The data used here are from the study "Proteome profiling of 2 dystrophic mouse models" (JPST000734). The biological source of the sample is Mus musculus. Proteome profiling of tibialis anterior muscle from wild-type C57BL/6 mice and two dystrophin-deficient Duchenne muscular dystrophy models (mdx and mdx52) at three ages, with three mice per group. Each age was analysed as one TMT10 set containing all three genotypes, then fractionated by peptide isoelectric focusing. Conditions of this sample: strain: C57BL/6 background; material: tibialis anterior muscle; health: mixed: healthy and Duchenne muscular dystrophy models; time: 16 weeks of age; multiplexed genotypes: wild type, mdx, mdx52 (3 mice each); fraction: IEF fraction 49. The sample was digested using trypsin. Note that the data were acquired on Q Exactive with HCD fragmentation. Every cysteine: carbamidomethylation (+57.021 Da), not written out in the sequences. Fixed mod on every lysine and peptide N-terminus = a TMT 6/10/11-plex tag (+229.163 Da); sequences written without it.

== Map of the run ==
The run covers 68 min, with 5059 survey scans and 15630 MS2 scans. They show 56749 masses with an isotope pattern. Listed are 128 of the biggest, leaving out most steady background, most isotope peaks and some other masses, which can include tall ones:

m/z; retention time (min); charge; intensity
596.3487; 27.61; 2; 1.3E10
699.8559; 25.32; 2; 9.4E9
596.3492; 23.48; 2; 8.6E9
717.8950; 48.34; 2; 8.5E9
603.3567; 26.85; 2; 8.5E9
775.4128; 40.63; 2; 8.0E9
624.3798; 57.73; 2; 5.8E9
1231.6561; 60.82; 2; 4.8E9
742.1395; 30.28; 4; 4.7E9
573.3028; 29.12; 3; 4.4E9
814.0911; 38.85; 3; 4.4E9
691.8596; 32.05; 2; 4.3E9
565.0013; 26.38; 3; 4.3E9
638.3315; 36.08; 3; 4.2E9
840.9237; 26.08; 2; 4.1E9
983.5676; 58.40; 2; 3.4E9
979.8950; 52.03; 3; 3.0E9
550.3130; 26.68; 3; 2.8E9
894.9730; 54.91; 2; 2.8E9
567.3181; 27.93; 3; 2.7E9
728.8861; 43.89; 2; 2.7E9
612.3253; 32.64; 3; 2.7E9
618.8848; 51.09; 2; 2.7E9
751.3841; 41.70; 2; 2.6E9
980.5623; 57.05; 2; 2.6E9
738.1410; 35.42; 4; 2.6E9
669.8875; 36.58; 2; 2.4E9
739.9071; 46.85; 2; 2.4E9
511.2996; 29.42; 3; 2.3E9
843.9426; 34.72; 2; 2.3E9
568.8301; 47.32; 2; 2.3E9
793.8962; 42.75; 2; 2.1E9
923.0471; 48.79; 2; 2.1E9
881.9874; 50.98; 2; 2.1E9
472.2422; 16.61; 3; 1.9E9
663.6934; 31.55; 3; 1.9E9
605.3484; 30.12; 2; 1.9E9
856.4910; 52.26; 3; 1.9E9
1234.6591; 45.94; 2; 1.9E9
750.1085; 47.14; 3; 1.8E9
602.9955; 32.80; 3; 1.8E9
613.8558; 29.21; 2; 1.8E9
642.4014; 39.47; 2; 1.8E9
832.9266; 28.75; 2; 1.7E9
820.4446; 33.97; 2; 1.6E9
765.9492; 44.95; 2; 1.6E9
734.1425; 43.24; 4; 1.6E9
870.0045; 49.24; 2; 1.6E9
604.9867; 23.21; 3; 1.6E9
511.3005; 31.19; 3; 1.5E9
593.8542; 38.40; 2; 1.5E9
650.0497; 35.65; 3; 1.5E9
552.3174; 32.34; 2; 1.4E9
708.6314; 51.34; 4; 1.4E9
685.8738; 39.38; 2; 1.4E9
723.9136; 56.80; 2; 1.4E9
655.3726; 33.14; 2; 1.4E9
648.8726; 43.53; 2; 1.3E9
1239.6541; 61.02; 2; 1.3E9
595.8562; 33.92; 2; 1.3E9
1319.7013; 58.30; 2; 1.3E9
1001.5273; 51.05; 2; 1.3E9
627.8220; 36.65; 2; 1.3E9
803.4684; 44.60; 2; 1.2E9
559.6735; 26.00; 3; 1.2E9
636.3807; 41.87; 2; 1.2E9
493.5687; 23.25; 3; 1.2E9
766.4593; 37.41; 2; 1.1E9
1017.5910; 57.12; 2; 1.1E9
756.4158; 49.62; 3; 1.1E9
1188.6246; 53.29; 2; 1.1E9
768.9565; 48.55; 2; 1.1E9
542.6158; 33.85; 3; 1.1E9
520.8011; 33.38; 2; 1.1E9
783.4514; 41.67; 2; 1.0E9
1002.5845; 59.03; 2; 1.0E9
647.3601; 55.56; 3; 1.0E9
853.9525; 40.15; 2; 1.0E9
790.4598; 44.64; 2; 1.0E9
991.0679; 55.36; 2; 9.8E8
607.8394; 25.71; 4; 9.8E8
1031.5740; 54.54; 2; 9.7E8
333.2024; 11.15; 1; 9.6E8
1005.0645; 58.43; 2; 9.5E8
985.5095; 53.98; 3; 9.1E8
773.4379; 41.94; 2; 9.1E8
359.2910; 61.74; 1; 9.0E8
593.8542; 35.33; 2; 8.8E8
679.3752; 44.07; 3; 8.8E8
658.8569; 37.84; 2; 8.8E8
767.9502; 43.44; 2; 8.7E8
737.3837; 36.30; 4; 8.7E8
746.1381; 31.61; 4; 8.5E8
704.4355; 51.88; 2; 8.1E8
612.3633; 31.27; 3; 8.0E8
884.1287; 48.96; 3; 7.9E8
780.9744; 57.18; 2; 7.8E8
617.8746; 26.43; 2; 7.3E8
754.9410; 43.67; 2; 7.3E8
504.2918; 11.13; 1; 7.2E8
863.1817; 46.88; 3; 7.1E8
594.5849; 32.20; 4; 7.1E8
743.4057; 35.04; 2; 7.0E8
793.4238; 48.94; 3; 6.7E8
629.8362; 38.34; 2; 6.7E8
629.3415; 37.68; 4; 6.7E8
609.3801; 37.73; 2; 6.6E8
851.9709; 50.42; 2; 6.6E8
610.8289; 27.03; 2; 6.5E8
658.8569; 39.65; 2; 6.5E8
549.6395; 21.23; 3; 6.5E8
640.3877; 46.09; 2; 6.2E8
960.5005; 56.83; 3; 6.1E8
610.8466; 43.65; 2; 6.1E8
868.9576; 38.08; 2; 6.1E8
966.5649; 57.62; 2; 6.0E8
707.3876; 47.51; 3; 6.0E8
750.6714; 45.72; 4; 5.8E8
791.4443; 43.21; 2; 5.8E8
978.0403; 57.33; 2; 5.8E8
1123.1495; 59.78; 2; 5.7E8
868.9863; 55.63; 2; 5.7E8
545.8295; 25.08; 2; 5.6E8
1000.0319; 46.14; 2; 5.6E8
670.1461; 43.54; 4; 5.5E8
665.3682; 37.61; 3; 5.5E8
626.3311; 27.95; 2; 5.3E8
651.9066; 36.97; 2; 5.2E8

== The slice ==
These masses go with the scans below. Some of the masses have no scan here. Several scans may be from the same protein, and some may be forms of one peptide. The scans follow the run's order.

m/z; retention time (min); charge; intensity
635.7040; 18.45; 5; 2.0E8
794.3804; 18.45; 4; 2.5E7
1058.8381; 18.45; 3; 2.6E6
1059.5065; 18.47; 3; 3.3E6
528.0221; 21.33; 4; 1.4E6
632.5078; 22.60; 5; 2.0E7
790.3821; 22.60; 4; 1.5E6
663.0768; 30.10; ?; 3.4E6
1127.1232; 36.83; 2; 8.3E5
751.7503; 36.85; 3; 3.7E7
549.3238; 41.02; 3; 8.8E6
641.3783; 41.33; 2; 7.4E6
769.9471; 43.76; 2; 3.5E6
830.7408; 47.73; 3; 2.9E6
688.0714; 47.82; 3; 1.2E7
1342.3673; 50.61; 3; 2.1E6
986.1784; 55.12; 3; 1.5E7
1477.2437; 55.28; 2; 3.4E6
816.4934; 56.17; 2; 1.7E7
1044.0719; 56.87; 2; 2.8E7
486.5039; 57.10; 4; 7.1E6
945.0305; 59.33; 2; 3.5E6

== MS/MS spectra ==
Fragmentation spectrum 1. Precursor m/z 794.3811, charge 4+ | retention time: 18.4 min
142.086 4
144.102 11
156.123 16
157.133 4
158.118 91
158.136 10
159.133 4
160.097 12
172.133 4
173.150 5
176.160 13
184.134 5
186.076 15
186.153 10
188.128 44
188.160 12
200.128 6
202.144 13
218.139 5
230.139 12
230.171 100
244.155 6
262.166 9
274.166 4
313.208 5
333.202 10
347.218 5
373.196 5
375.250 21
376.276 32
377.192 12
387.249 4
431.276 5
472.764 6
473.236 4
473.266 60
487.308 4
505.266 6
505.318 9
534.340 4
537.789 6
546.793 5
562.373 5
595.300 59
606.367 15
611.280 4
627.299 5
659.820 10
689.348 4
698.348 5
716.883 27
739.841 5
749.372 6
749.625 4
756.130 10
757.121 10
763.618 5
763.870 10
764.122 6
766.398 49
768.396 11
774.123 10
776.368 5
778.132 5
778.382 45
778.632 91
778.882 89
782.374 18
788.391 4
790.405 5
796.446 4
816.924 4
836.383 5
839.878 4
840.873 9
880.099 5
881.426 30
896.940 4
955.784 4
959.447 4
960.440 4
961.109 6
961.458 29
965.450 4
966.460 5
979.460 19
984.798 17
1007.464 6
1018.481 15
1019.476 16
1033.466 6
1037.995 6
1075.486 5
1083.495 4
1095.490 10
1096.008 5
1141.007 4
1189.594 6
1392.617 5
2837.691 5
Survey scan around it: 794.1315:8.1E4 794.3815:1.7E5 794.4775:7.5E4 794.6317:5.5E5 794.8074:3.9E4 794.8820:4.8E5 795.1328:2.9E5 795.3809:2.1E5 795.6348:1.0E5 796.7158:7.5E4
Identified fragments: [(376.276, "y1"), (505.318, "y2"), (606.367, "y3"), (766.398, "y4"), (881.426, "y5"), (1018.481, "y6"), (716.883, "y8^2+"), (816.924, "y10^2+"), (896.940, "y11^2+"), (961.458, "y12^2+"), (1083.495, "y14^2+"), (1141.007, "y15^2+"), (880.099, "y16^3+"), (505.266, "b4^2+"), (627.299, "b6^2+"), (487.308, "y2-H2O"), (244.155, "y2-H2O^2+"), (749.372, "y4-NH3"), (473.236, "b2-CH4SO"), (1189.594, "b6-CH4SO"), (778.382, "precursor-CH4SO^4+"), (230.171, "whole tag"), (778.632, "precursor-CH4SO^4+ M+1"), (778.882, "precursor-CH4SO^4+ M+2"), (1019.476, "y6 M+1")]
Peptide: M[Oxidation]CKDEDECAEGKHDCTEK - 99%
Source protein: Fibrillin-1 (Fbn1, Q61554)

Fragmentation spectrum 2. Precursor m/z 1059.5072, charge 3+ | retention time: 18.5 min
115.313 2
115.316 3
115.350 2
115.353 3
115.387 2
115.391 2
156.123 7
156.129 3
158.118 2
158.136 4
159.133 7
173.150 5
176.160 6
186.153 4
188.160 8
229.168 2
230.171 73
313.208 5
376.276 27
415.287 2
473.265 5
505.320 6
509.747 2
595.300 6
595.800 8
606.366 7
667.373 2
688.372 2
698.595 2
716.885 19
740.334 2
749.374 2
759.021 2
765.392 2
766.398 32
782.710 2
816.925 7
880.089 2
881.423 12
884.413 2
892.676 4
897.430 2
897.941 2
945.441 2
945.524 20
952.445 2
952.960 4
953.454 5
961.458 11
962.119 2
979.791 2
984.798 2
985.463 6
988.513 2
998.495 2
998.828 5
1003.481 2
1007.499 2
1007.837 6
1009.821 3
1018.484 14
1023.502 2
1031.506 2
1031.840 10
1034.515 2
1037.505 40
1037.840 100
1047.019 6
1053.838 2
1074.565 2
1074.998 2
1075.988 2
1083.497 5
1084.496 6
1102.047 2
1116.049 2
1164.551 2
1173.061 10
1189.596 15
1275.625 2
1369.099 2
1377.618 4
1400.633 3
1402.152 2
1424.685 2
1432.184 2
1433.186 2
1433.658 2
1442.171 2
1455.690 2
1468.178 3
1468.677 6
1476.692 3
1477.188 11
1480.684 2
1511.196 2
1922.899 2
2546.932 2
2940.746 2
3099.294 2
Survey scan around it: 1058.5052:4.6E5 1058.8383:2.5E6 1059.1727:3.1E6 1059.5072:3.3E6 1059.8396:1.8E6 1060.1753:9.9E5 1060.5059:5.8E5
Identified fragments: [(376.276, "y1"), (505.320, "y2"), (606.366, "y3"), (766.398, "y4"), (881.423, "y5"), (1018.484, "y6"), (509.747, "y6^2+"), (688.372, "y7^2+"), (716.885, "y8^2+"), (816.925, "y10^2+"), (961.458, "y12^2+"), (1083.497, "y14^2+"), (749.374, "y4-NH3"), (945.524, "b4-CH4SO"), (1074.565, "b5-CH4SO"), (1189.596, "b6-CH4SO"), (1037.505, "precursor-CH4SO^3+"), (667.373, "internal-GKHD"), (230.171, "whole tag"), (1037.840, "precursor-CH4SO^3+ M+1")]
Peptide: M[Oxidation]CKDEDECAEGKHDCTEK isolated at M+2 - 99%
Source protein: Fibrillin-1 (Fbn1, Q61554)

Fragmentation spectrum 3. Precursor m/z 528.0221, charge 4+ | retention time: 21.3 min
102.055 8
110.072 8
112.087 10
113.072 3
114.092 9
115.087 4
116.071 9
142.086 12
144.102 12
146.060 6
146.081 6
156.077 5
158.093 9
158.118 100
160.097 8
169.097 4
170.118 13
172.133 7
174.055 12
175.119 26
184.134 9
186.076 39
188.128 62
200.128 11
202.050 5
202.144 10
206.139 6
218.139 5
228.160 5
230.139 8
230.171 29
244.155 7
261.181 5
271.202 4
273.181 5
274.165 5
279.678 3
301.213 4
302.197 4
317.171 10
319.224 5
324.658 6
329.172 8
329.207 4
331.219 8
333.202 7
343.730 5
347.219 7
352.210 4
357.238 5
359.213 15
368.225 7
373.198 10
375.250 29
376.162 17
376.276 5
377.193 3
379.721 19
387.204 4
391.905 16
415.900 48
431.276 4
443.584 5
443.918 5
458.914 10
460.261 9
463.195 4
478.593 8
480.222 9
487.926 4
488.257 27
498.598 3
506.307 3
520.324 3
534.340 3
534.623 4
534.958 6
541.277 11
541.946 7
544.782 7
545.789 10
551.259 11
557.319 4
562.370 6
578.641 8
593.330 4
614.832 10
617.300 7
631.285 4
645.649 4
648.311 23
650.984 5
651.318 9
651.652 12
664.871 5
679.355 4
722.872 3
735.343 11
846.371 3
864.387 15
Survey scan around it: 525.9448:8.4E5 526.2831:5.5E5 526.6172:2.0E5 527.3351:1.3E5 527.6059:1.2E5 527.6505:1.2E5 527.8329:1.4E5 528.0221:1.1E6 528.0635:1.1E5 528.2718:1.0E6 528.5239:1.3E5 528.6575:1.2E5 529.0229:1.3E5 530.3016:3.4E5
Identified fragments: [(175.119, "y1"), (480.222, "y3"), (551.259, "y4"), (648.311, "y5"), (324.658, "y5^2+"), (735.343, "y6"), (864.387, "y7"), (541.277, "y11^3+"), (359.213, "b1"), (488.257, "b2"), (617.300, "b3"), (387.204, "b4^2+"), (415.900, "b6^3+"), (458.914, "b7^3+"), (487.926, "b8^3+"), (158.093, "y1-NH3"), (376.162, "y2-NH3"), (463.195, "y3-NH3"), (631.285, "y5-NH3"), (846.371, "y7-H2O"), (557.319, "b5-NH3^2+"), (614.832, "b6-NH3^2+"), (679.355, "b7-NH3^2+"), (722.872, "b8-NH3^2+"), (331.219, "a1"), (460.261, "a2"), (102.055, "imm. E"), (112.087, "imm. R-NH3"), (230.171, "whole tag")]
Peptide: EEERKDESPASW[Dioxidation]R - 90%
Source protein: Protein phosphatase 1 regulatory subunit 12A (Ppp1r12a, Q9DBR7)

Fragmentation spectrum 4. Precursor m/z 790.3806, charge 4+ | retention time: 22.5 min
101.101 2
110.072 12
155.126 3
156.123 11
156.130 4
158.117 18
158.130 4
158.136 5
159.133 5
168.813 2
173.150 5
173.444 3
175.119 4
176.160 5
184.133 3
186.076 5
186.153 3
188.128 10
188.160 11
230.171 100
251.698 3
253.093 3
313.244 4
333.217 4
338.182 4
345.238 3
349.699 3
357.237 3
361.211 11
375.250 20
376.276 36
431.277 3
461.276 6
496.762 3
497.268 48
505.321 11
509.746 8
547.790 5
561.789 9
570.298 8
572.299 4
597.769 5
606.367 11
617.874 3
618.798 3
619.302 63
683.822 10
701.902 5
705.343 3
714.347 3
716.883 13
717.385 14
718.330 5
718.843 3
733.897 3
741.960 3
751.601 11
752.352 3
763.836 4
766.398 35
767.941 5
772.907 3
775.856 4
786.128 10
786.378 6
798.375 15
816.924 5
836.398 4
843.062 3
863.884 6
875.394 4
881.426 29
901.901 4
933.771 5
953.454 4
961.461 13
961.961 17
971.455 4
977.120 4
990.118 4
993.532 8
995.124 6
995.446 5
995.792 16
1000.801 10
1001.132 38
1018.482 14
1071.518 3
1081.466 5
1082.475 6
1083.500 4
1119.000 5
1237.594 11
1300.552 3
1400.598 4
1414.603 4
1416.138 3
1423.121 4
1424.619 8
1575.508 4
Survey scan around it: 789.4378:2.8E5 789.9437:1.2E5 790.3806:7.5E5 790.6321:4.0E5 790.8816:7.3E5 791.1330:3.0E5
Relative to scan 1, the neutral mass is about 16.00 Da lighter. Shared peaks include that scan's y3, y4, y5, y6, y8^2+, y10^2+, y12^2+ and y14^2+. Shifted by that mass, divided by the ion's charge: that scan's b4^2+ to 497.268, b6^2+ to 619.302.
Identified fragments: [(376.276, "y1"), (505.321, "y2"), (606.367, "y3"), (766.398, "y4"), (881.426, "y5"), (1018.482, "y6"), (509.746, "y6^2+"), (716.883, "y8^2+"), (816.924, "y10^2+"), (961.461, "y12^2+"), (1083.500, "y14^2+"), (361.211, "b1"), (993.532, "b4"), (497.268, "b4^2+"), (561.789, "b5^2+"), (1237.594, "b6"), (619.302, "b6^2+"), (683.822, "b7^2+"), (763.836, "b8^2+"), (863.884, "b10^2+"), (714.347, "b12^3+"), (798.375, "b14^3+"), (333.217, "a1"), (786.128, "precursor-NH3^4+"), (253.093, "internal-HD"), (110.072, "imm. H"), (230.171, "whole tag"), (717.385, "y8^2+ M+1"), (786.378, "precursor-NH3^4+ M+1"), (961.961, "y12^2+ M+1")]
Peptide: MCKDEDECAEGKHDCTEK - 99%
Source protein: Fibrillin-1 (Fbn1, Q61554)

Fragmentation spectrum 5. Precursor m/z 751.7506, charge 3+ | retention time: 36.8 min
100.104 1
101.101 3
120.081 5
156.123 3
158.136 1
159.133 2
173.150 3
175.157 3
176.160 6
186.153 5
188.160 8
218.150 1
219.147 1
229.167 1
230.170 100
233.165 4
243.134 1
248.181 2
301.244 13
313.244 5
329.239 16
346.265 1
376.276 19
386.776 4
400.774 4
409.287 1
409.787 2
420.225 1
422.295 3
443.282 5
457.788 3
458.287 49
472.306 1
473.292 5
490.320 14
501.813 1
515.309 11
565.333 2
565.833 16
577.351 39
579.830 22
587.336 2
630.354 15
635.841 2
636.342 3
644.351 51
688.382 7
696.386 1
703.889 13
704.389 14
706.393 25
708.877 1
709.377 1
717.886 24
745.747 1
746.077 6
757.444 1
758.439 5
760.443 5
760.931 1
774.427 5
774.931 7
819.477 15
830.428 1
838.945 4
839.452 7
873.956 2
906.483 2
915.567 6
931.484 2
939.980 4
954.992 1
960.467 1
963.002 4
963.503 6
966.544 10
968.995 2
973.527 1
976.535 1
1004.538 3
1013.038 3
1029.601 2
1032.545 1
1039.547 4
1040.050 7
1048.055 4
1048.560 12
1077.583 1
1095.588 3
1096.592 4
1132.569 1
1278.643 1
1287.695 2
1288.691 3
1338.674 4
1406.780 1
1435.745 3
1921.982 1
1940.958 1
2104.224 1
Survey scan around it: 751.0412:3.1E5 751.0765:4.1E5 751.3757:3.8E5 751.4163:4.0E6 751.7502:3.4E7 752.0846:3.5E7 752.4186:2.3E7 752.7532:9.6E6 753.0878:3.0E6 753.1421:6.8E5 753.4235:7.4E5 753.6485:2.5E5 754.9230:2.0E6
Identified fragments: [(376.276, "y1"), (490.320, "y2"), (577.351, "y3"), (706.393, "y4"), (819.477, "y5"), (966.544, "y6"), (1095.588, "y7"), (1338.674, "y9"), (963.002, "y12^2+"), (329.239, "b1"), (443.282, "b2"), (400.774, "b3^2+"), (915.567, "b4"), (458.287, "b4^2+"), (1029.601, "b5"), (515.309, "b5^2+"), (579.830, "b6^2+"), (1287.695, "b7"), (644.351, "b7^2+"), (717.886, "b8^2+"), (774.427, "b9^2+"), (838.945, "b10^2+"), (472.306, "y2-H2O"), (473.292, "y2-NH3"), (688.382, "y4-H2O"), (1077.583, "y7-H2O"), (635.841, "b7-NH3^2+"), (708.877, "b8-H2O^2+"), (709.377, "b8-NH3^2+"), (830.428, "b10-NH3^2+"), (873.956, "b11-NH3^2+"), (301.244, "a1"), (745.747, "precursor-H2O^3+"), (746.077, "precursor-NH3^3+"), (243.134, "internal-LE"), (587.336, "internal-NKD"), (120.081, "imm. F"), (230.170, "whole tag"), (774.931, "b9^2+ M+1"), (839.452, "b10^2+ M+1"), (963.503, "y12^2+ M+1"), (1096.592, "y7 M+1")]
Peptide: VNKDNEEFLESNK - 99%
Source protein: Ceruloplasmin (Cp, Q61147)

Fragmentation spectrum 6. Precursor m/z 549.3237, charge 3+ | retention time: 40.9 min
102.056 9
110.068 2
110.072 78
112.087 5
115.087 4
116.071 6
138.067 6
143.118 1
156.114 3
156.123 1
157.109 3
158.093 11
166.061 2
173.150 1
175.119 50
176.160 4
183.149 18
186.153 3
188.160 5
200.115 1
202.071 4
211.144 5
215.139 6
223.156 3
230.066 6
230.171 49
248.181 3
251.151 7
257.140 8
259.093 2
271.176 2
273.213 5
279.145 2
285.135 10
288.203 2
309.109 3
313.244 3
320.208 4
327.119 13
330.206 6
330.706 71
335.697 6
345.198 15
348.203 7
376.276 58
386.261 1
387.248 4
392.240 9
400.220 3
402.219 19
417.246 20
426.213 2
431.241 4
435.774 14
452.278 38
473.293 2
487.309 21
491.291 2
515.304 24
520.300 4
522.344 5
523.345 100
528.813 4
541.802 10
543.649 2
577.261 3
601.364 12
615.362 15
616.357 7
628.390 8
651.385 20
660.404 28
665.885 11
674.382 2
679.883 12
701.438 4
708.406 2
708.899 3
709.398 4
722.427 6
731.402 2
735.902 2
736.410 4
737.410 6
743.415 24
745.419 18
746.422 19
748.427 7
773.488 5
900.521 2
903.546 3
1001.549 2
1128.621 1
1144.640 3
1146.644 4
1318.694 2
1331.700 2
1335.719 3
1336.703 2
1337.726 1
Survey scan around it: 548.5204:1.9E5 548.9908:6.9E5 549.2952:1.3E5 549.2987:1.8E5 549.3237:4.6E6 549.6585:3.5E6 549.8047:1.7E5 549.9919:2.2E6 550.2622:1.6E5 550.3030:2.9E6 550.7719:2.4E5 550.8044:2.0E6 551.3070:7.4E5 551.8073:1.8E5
Identified fragments: -
Peptide: no confident match

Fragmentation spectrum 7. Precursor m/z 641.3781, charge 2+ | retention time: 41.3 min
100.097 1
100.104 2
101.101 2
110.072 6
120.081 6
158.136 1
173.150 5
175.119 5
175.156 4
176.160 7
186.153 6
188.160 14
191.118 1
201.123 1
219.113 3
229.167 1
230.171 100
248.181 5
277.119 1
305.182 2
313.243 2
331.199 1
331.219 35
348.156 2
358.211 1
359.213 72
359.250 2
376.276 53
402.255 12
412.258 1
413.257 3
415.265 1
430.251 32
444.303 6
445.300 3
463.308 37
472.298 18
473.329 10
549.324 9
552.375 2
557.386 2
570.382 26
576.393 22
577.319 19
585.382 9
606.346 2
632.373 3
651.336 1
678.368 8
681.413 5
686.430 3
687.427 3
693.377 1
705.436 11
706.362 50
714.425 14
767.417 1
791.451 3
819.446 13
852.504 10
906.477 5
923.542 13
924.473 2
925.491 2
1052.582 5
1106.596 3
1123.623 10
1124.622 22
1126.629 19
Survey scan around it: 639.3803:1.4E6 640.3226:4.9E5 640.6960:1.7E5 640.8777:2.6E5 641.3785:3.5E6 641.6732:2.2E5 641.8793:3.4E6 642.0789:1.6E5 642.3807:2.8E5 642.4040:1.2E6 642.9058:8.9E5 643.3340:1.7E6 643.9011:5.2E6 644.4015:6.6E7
Identified fragments: [(376.276, "y1"), (463.308, "y2"), (576.393, "y3"), (705.436, "y4"), (852.504, "y5"), (923.542, "y6"), (359.213, "b1"), (430.251, "b2"), (577.319, "b3"), (706.362, "b4"), (819.446, "b5"), (906.477, "b6"), (359.250, "y1-NH3"), (445.300, "y2-H2O"), (687.427, "y4-H2O"), (331.219, "a1"), (402.255, "a2"), (549.324, "a3"), (678.368, "a4"), (791.451, "a5"), (632.373, "precursor-H2O^2+"), (191.118, "internal-AF-CO"), (201.123, "internal-IS"), (219.113, "internal-AF"), (277.119, "internal-FE"), (348.156, "internal-AFE"), (120.081, "imm. F"), (230.171, "whole tag")]
Peptide: EAFEISK - 99%
Source protein: 14-3-3 protein beta/alpha (Ywhab, Q9CQV8) (or a close relative)

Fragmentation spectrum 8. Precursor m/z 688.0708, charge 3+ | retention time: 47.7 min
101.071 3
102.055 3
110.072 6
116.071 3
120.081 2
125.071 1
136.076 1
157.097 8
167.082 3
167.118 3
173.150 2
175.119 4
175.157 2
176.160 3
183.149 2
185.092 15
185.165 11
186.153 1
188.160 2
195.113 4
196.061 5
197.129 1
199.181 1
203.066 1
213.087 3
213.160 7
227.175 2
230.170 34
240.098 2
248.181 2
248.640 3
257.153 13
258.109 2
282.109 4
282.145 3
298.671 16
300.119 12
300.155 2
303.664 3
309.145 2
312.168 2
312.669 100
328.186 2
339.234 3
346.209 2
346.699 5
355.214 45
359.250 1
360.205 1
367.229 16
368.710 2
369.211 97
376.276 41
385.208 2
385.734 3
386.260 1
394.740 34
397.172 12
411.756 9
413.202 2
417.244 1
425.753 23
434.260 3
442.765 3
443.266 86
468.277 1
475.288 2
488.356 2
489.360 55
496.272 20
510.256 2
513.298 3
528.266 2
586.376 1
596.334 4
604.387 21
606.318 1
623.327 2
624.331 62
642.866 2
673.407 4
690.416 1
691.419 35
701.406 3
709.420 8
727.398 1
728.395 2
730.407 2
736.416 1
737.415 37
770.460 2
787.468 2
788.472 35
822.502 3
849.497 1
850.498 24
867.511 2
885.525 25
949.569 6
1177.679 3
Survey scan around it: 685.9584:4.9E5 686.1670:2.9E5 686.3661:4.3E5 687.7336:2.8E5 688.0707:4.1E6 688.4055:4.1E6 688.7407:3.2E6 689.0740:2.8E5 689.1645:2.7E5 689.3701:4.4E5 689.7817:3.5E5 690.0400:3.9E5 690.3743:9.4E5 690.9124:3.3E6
Identified fragments: [(376.276, "y1"), (489.360, "y2"), (604.387, "y3"), (691.419, "y4"), (346.209, "y4^2+"), (788.472, "y5"), (394.740, "y5^2+"), (885.525, "y6"), (443.266, "y6^2+"), (367.229, "b1"), (496.272, "b2"), (248.640, "b2^2+"), (624.331, "b3"), (312.669, "b3^2+"), (737.415, "b4"), (369.211, "b4^2+"), (850.498, "b5"), (425.753, "b5^2+"), (949.569, "b6"), (475.288, "b6^2+"), (1177.679, "b8"), (359.250, "y1-NH3"), (586.376, "y3-H2O"), (673.407, "y4-H2O"), (770.460, "y5-H2O"), (385.734, "y5-H2O^2+"), (867.511, "y6-H2O"), (434.260, "y6-H2O^2+"), (606.318, "b3-H2O"), (303.664, "b3-H2O^2+"), (360.205, "b4-H2O^2+"), (417.244, "b5-NH3^2+"), (339.234, "a1"), (468.277, "a2"), (596.334, "a3"), (709.420, "a4"), (822.502, "a5"), (157.097, "internal-PS-CO"), (167.082, "internal-PS-H2O"), (167.118, "internal-PP-CO"), (185.092, "internal-PS"), (185.165, "internal-LV-CO"), (195.113, "internal-PP"), (199.181, "internal-IL-CO"), (203.066, "internal-SD"), (213.087, "internal-DP"), (213.160, "internal-LV"), (227.175, "internal-IL"), (240.098, "internal-EQ-H2O"), (258.109, "internal-EQ"), (282.109, "internal-PSD-H2O"), (282.145, "internal-PPS"), (300.119, "internal-PSD"), (328.186, "internal-VLD"), (397.172, "internal-DPPS"), (413.202, "internal-PSDL"), (510.256, "internal-PPSDL"), (101.071, "imm. Q"), (102.055, "imm. E"), (110.072, "imm. H"), (230.170, "whole tag")]
Peptide: HEQILVLDPPSDLK - 99%
Source protein: Vesicle-associated membrane protein-associated protein A (Vapa, Q9WV55)

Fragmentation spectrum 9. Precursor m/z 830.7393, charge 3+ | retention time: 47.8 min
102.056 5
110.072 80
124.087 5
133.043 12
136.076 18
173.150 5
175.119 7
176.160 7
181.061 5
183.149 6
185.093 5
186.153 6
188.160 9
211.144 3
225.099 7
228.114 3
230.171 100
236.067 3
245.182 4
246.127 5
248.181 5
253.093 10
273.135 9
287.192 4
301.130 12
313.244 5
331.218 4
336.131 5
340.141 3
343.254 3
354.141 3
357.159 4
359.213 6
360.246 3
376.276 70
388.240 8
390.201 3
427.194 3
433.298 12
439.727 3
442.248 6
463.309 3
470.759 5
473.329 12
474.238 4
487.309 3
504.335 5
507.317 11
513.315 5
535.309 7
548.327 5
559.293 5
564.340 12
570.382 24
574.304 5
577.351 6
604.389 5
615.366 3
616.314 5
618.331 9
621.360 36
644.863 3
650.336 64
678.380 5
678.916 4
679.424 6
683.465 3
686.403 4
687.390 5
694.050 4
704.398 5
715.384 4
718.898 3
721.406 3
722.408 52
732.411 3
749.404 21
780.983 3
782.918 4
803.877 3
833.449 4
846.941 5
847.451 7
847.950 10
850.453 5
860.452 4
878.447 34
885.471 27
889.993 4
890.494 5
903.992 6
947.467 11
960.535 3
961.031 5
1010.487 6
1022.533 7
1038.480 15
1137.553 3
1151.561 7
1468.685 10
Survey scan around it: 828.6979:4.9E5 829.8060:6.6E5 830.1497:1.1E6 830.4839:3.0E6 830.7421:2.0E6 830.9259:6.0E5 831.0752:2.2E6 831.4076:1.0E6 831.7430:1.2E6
Identified fragments: [(376.276, "y1"), (507.317, "y2"), (564.340, "y3"), (621.360, "y4"), (722.408, "y5"), (885.471, "y6"), (1022.533, "y7"), (1137.553, "y8"), (287.192, "b1"), (388.240, "b2"), (535.309, "b3"), (650.336, "b4"), (749.404, "b5"), (878.447, "b6"), (1038.480, "b7"), (1151.561, "b8"), (1468.685, "b11"), (704.398, "y5-H2O"), (360.246, "a2"), (721.406, "a5"), (850.453, "a6"), (1010.487, "a7"), (225.099, "internal-DH-CO"), (253.093, "internal-DH"), (273.135, "internal-HY-CO"), (301.130, "internal-HY"), (336.131, "internal-TDH-H2O"), (354.141, "internal-TDH"), (102.056, "imm. E"), (110.072, "imm. H"), (133.043, "imm. C(cam)"), (136.076, "imm. Y"), (230.171, "whole tag")]
Peptide: GTFDVECLTTDHYTGGMK - 99%
Source protein: Ceruloplasmin (Cp, Q61147)

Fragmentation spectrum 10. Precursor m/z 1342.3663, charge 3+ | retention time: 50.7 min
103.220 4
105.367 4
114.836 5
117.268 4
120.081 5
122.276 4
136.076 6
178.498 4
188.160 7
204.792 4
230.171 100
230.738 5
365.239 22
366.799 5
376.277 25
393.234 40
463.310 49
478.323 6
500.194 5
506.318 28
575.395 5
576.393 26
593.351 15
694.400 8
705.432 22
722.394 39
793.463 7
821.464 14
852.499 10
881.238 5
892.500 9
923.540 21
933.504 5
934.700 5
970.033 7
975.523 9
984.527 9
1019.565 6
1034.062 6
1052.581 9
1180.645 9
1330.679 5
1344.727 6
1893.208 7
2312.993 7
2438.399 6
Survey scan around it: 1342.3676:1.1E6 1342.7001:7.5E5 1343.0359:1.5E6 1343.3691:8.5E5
Identified fragments: [(376.277, "y1"), (463.310, "y2"), (576.393, "y3"), (705.432, "y4"), (852.499, "y5"), (923.540, "y6"), (1052.581, "y7"), (1180.645, "y8"), (393.234, "b1"), (506.318, "b2"), (593.351, "b3"), (722.394, "b4"), (821.464, "b5"), (892.500, "b6"), (933.504, "b13^2+"), (975.523, "b14-NH3^2+"), (365.239, "a1"), (478.323, "a2"), (694.400, "a4"), (793.463, "a5"), (120.081, "imm. F"), (136.076, "imm. Y"), (230.171, "whole tag")]
Peptide: YLSEVASGENKQTTVSNSQQAYQEAFEISK isolated at M+1 - 90%
Source protein: 14-3-3 protein beta/alpha (Ywhab, Q9CQV8)

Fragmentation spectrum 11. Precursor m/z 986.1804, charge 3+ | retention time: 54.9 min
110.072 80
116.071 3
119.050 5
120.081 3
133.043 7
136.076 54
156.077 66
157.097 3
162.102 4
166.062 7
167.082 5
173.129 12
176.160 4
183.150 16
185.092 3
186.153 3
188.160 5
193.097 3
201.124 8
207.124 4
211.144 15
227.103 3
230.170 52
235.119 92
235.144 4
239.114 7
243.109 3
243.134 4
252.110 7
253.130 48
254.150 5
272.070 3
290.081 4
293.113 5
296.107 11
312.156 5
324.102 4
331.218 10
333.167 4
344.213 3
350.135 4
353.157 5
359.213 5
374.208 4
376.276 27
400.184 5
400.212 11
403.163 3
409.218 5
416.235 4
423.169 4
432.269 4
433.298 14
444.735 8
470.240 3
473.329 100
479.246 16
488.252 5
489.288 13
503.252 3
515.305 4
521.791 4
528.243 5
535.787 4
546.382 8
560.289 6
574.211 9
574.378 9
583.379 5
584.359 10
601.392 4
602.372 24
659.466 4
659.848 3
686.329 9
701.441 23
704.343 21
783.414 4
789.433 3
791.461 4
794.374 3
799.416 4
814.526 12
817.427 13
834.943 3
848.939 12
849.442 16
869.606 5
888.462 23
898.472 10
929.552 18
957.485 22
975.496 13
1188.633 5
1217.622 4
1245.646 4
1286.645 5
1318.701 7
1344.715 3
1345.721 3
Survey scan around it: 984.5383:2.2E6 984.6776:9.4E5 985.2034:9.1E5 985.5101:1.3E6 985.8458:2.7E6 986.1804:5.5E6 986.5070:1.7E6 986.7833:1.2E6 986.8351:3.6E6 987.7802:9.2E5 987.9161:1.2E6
Identified fragments: [(376.276, "y1"), (473.329, "y2"), (601.392, "y3"), (344.213, "b1"), (560.289, "b3"), (704.343, "b5"), (817.427, "b6"), (888.462, "b7"), (975.496, "b8"), (1217.622, "b10"), (583.379, "y3-H2O"), (584.359, "y3-NH3"), (686.329, "b5-H2O"), (799.416, "b6-H2O"), (957.485, "b8-H2O"), (789.433, "a6"), (400.184, "internal-PSTN"), (403.163, "internal-LEC"), (423.169, "internal-CYV"), (528.243, "internal-PSTNQ"), (133.043, "imm. C(cam)"), (136.076, "imm. Y"), (230.170, "whole tag")]
Peptide: NSEGSLASLECYVPSTNQWQPK isolated at M+3 - 80%; alternatively NSEGSLASLECYVPSTN[Deamidated]QWQPK isolated at M+2 - 5%
The extra dalton could be deamidation or an isotope peak.
Source protein: Kelch-like protein 31 (Klhl31, Q8BWA5)

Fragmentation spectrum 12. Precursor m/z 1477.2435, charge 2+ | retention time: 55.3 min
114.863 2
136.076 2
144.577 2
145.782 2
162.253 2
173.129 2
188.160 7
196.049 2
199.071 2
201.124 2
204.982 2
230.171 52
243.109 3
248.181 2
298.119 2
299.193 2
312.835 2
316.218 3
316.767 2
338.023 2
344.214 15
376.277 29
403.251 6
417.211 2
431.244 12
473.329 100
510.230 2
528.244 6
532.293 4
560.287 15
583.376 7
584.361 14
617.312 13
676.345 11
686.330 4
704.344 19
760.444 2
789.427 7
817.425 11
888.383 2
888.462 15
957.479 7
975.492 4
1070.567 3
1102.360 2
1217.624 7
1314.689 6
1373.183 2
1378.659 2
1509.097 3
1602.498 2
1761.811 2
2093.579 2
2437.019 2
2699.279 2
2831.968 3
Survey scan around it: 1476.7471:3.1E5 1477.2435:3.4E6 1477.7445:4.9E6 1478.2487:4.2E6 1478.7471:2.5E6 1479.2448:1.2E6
Identified fragments: [(376.277, "y1"), (473.329, "y2"), (1314.689, "y9"), (344.214, "b1"), (431.244, "b2"), (560.287, "b3"), (617.312, "b4"), (704.344, "b5"), (817.425, "b6"), (888.462, "b7"), (975.492, "b8"), (1217.624, "b10"), (583.376, "y3-H2O"), (584.361, "y3-NH3"), (686.330, "b5-H2O"), (957.479, "b8-H2O"), (1070.567, "b9-H2O"), (316.218, "a1"), (403.251, "a2"), (532.293, "a3"), (676.345, "a5"), (789.427, "a6"), (173.129, "internal-SL-CO"), (201.124, "internal-SL"), (243.109, "internal-NQ"), (528.244, "internal-PSTNQ"), (136.076, "imm. Y"), (230.171, "whole tag")]
Peptide: NSEGSLASLECYVPSTNQWQPK - 99%
Source protein: Kelch-like protein 31 (Klhl31, Q8BWA5)

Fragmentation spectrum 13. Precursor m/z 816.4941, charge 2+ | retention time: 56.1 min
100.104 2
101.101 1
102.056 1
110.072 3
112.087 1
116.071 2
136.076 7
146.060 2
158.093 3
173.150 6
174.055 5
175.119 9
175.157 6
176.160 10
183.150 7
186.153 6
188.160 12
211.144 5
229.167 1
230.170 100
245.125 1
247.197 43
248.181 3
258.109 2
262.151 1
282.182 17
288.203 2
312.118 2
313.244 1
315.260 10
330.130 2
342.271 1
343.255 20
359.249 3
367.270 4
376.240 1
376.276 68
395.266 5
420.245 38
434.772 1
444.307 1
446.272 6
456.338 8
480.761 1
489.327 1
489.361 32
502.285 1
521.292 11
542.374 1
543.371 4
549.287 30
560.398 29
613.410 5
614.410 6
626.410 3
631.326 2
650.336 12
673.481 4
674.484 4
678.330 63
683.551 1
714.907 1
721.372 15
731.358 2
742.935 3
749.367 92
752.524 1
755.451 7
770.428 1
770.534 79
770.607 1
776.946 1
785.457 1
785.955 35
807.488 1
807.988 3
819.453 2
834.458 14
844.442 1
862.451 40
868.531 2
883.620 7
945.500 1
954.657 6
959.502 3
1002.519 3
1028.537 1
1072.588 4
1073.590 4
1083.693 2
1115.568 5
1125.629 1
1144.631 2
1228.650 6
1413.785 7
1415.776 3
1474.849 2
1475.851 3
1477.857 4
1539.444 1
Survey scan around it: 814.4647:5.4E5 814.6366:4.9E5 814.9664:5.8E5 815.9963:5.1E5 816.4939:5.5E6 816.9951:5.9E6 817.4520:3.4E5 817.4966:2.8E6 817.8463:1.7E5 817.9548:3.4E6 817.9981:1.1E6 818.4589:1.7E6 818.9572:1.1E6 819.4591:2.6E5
Identified fragments: [(376.276, "y1"), (489.361, "y2"), (560.398, "y3"), (673.481, "y4"), (770.534, "y5"), (883.620, "y6"), (954.657, "y7"), (1083.693, "y8"), (420.245, "b1"), (549.287, "b2"), (678.330, "b3"), (749.367, "b4"), (862.451, "b5"), (959.502, "b6"), (1072.588, "b7"), (359.249, "y1-NH3"), (543.371, "y3-NH3"), (731.358, "b4-H2O"), (844.442, "b5-H2O"), (521.292, "a2"), (650.336, "a3"), (721.372, "a4"), (834.458, "a5"), (807.488, "precursor-H2O^2+"), (183.150, "internal-IP-CO"), (211.144, "internal-IP"), (282.182, "internal-AIP"), (312.118, "internal-EEA-H2O"), (330.130, "internal-EEA"), (395.266, "internal-AIPL"), (102.056, "imm. E"), (230.170, "whole tag"), (1073.590, "b7 M+1")]
Peptide: W[Trp->Kynurenin]EEAIPLALK - 90%
Source protein: Leukotriene A-4 hydrolase (Lta4h, P24527)

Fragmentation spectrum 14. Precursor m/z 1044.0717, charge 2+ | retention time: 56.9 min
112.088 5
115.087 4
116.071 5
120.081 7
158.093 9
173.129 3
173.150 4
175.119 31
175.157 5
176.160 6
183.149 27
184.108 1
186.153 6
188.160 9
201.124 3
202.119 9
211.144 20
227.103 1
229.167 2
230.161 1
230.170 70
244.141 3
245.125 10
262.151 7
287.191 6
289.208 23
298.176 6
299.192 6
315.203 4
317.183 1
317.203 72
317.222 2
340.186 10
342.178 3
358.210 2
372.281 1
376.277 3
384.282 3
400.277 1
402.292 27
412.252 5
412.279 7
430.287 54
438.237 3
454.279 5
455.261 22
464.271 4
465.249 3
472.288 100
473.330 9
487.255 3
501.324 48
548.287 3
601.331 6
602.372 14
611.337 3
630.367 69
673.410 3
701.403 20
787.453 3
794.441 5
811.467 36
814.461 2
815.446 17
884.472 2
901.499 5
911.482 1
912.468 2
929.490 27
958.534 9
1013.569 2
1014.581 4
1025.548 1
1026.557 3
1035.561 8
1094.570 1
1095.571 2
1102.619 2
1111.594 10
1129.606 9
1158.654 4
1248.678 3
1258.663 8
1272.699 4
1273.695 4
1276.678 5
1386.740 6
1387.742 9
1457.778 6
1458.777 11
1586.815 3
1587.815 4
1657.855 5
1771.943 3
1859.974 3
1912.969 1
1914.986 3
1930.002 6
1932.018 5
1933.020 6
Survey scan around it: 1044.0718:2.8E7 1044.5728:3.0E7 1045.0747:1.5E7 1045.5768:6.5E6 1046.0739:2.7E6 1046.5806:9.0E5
Identified fragments: [(175.119, "y1"), (262.151, "y2"), (472.288, "y4"), (601.331, "y5"), (811.467, "y7"), (958.534, "y8"), (1158.654, "y10"), (1272.699, "y11"), (1386.740, "y12"), (1457.778, "y13"), (1586.815, "y14"), (1657.855, "y15"), (317.203, "b1"), (430.287, "b2"), (501.324, "b3"), (630.367, "b4"), (701.403, "b5"), (815.446, "b6"), (929.490, "b7"), (1129.606, "b9"), (1276.678, "b10"), (158.093, "y1-NH3"), (244.141, "y2-H2O"), (245.125, "y2-NH3"), (358.210, "y3-NH3"), (454.279, "y4-H2O"), (455.261, "y4-NH3"), (794.441, "y7-NH3"), (412.279, "b2-H2O"), (911.482, "b7-H2O"), (912.468, "b7-NH3"), (1025.548, "b8-NH3"), (1111.594, "b9-H2O"), (1258.663, "b10-H2O"), (289.208, "a1"), (402.292, "a2"), (473.330, "a3"), (602.372, "a4"), (673.410, "a5"), (787.453, "a6"), (901.499, "a7"), (1248.678, "a10"), (1035.561, "precursor-NH3^2+"), (173.129, "internal-LS-CO"), (183.149, "internal-PL-CO"), (201.124, "internal-LS"), (211.144, "internal-PL"), (227.103, "internal-EP"), (298.176, "internal-PLS"), (340.186, "internal-PLE"), (342.178, "internal-NNL"), (487.255, "internal-FPLE"), (112.088, "imm. R-NH3"), (120.081, "imm. F"), (230.170, "whole tag"), (1273.695, "y11 M+1"), (1387.742, "y12 M+1"), (1587.815, "y14 M+1")]
Peptide: SLAEANNLSFPLEPLSR - 99%
Source protein: Cyclin-Y (Ccny, Q8BGU5)

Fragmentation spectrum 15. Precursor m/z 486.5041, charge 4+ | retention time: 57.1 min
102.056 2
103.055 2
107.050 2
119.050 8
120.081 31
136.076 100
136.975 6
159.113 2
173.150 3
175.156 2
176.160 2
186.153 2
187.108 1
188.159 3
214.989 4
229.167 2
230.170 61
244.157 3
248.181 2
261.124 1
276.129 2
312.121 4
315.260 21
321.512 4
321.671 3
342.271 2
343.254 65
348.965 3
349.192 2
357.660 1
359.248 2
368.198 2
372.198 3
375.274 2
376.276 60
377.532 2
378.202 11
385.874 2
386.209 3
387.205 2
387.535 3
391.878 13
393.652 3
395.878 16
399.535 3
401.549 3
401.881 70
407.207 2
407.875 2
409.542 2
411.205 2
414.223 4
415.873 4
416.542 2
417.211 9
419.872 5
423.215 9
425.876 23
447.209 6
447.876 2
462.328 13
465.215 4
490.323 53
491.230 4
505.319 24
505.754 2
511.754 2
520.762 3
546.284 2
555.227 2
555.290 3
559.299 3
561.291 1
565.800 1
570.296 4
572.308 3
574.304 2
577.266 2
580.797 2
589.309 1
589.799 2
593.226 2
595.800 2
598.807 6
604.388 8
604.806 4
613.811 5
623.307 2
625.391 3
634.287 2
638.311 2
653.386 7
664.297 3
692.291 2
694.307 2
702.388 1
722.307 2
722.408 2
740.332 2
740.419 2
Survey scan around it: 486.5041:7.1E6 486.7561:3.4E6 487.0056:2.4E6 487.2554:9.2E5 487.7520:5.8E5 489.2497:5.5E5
Identified fragments: [(376.276, "y1"), (505.319, "y2"), (604.388, "y3"), (343.254, "b1"), (490.323, "b2"), (653.386, "b3"), (740.419, "b4"), (359.248, "y1-NH3"), (244.157, "y2-H2O^2+"), (740.332, "y4-NH3"), (722.408, "b4-H2O"), (315.260, "a1"), (462.328, "a2"), (625.391, "a3"), (159.113, "internal-SV-CO"), (187.108, "internal-SV"), (102.056, "imm. E"), (120.081, "imm. F"), (136.076, "imm. Y"), (230.170, "whole tag")]
Peptide: LFYSVLM[Oxidation]SDVEK, carrying a calcium ion in place of two protons (+37.947 Da) at an undetermined site - 90%
Source protein: NADP-dependent malic enzyme (Me1, P06801)

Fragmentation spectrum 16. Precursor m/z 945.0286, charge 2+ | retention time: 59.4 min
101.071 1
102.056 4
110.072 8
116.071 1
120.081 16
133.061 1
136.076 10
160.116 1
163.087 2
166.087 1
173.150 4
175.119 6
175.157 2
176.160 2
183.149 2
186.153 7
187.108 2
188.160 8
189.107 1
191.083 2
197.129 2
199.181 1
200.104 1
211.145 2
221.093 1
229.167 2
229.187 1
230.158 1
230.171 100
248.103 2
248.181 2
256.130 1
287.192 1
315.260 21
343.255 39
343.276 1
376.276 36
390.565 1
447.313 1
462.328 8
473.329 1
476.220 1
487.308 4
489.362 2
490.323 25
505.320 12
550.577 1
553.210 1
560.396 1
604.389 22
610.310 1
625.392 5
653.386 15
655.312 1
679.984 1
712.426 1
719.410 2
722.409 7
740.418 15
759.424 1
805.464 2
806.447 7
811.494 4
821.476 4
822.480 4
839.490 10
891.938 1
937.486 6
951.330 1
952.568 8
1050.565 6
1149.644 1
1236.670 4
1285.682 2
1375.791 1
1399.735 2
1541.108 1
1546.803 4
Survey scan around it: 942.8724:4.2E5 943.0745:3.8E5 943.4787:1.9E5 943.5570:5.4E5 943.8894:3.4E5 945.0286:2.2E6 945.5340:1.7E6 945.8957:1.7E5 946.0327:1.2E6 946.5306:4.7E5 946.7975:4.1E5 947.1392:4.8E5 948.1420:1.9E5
Against scan 15, the neutral mass is about 53.94 Da lighter. The peaks in common include that scan's b1, b2, b3, b4, y1, y2 and y3.
Identified fragments: [(376.276, "y1"), (505.320, "y2"), (604.389, "y3"), (719.410, "y4"), (806.447, "y5"), (937.486, "y6"), (1050.565, "y7"), (1149.644, "y8"), (1236.670, "y9"), (1399.735, "y10"), (1546.803, "y11"), (343.255, "b1"), (490.323, "b2"), (653.386, "b3"), (740.418, "b4"), (839.490, "b5"), (952.568, "b6"), (1285.682, "b9"), (487.308, "y2-H2O"), (722.409, "b4-H2O"), (821.476, "b5-H2O"), (315.260, "a1"), (462.328, "a2"), (625.392, "a3"), (712.426, "a4"), (811.494, "a5"), (187.108, "internal-SV"), (102.056, "imm. E"), (120.081, "imm. F"), (136.076, "imm. Y"), (230.171, "whole tag")]
Peptide: LFYSVLMSDVEK - 99%
Source protein: NADP-dependent malic enzyme (Me1, P06801)

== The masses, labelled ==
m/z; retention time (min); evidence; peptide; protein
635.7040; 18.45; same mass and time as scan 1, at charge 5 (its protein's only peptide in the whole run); M[Oxidation]CKDEDECAEGKHDCTEK; Fbn1 (rests on one peptide)
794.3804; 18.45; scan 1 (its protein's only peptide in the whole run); M[Oxidation]CKDEDECAEGKHDCTEK; Fbn1 (rests on one peptide)
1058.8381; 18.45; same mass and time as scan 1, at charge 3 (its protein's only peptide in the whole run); M[Oxidation]CKDEDECAEGKHDCTEK; Fbn1 (rests on one peptide)
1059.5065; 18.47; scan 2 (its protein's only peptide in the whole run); M[Oxidation]CKDEDECAEGKHDCTEK isolated at M+2; Fbn1 (rests on one peptide)
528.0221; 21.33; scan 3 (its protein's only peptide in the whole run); EEERKDESPASW[Dioxidation]R; Ppp1r12a (rests on one peptide)
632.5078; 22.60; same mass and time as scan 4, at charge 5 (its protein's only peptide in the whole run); MCKDEDECAEGKHDCTEK; Fbn1 (rests on one peptide)
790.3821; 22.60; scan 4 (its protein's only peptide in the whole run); MCKDEDECAEGKHDCTEK; Fbn1 (rests on one peptide)
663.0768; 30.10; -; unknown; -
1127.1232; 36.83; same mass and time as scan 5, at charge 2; VNKDNEEFLESNK; Cp
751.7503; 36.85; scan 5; VNKDNEEFLESNK; Cp
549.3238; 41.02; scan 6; unknown; -
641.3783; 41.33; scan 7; EAFEISK; Ywhab (or a close relative)
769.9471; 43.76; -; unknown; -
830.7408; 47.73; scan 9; GTFDVECLTTDHYTGGMK; Cp
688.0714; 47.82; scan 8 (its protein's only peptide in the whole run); HEQILVLDPPSDLK; Vapa (rests on one peptide)
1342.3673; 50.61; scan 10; YLSEVASGENKQTTVSNSQQAYQEAFEISK isolated at M+1; Ywhab
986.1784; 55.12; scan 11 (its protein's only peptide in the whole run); NSEGSLASLECYVPSTNQWQPK isolated at M+3 (uncertain); Klhl31 (rests on one peptide)
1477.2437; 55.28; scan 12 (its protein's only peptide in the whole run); NSEGSLASLECYVPSTNQWQPK; Klhl31 (rests on one peptide)
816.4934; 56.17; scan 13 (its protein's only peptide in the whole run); W[Trp->Kynurenin]EEAIPLALK; Lta4h (rests on one peptide)
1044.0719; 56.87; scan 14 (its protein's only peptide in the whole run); SLAEANNLSFPLEPLSR; Ccny (rests on one peptide)
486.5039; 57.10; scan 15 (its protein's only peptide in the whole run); LFYSVLM[Oxidation]SDVEK, carrying a calcium ion in place of two protons (+37.947 Da) at an undetermined site; Me1 (rests on one peptide)
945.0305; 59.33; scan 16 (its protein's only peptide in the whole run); LFYSVLMSDVEK; Me1 (rests on one peptide)

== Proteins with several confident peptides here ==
- Scans 5 and 9: 2 peptides of Ceruloplasmin (Cp, Q61147). These scans cover residues 688-705 and 940-952 of its 1061 residues.
- Scans 7 and 10: 2 peptides of 14-3-3 protein beta/alpha (Ywhab, Q9CQV8). These scans cover residues 130-159 of its 246 residues. 1 of the peptides could also come from a close relative.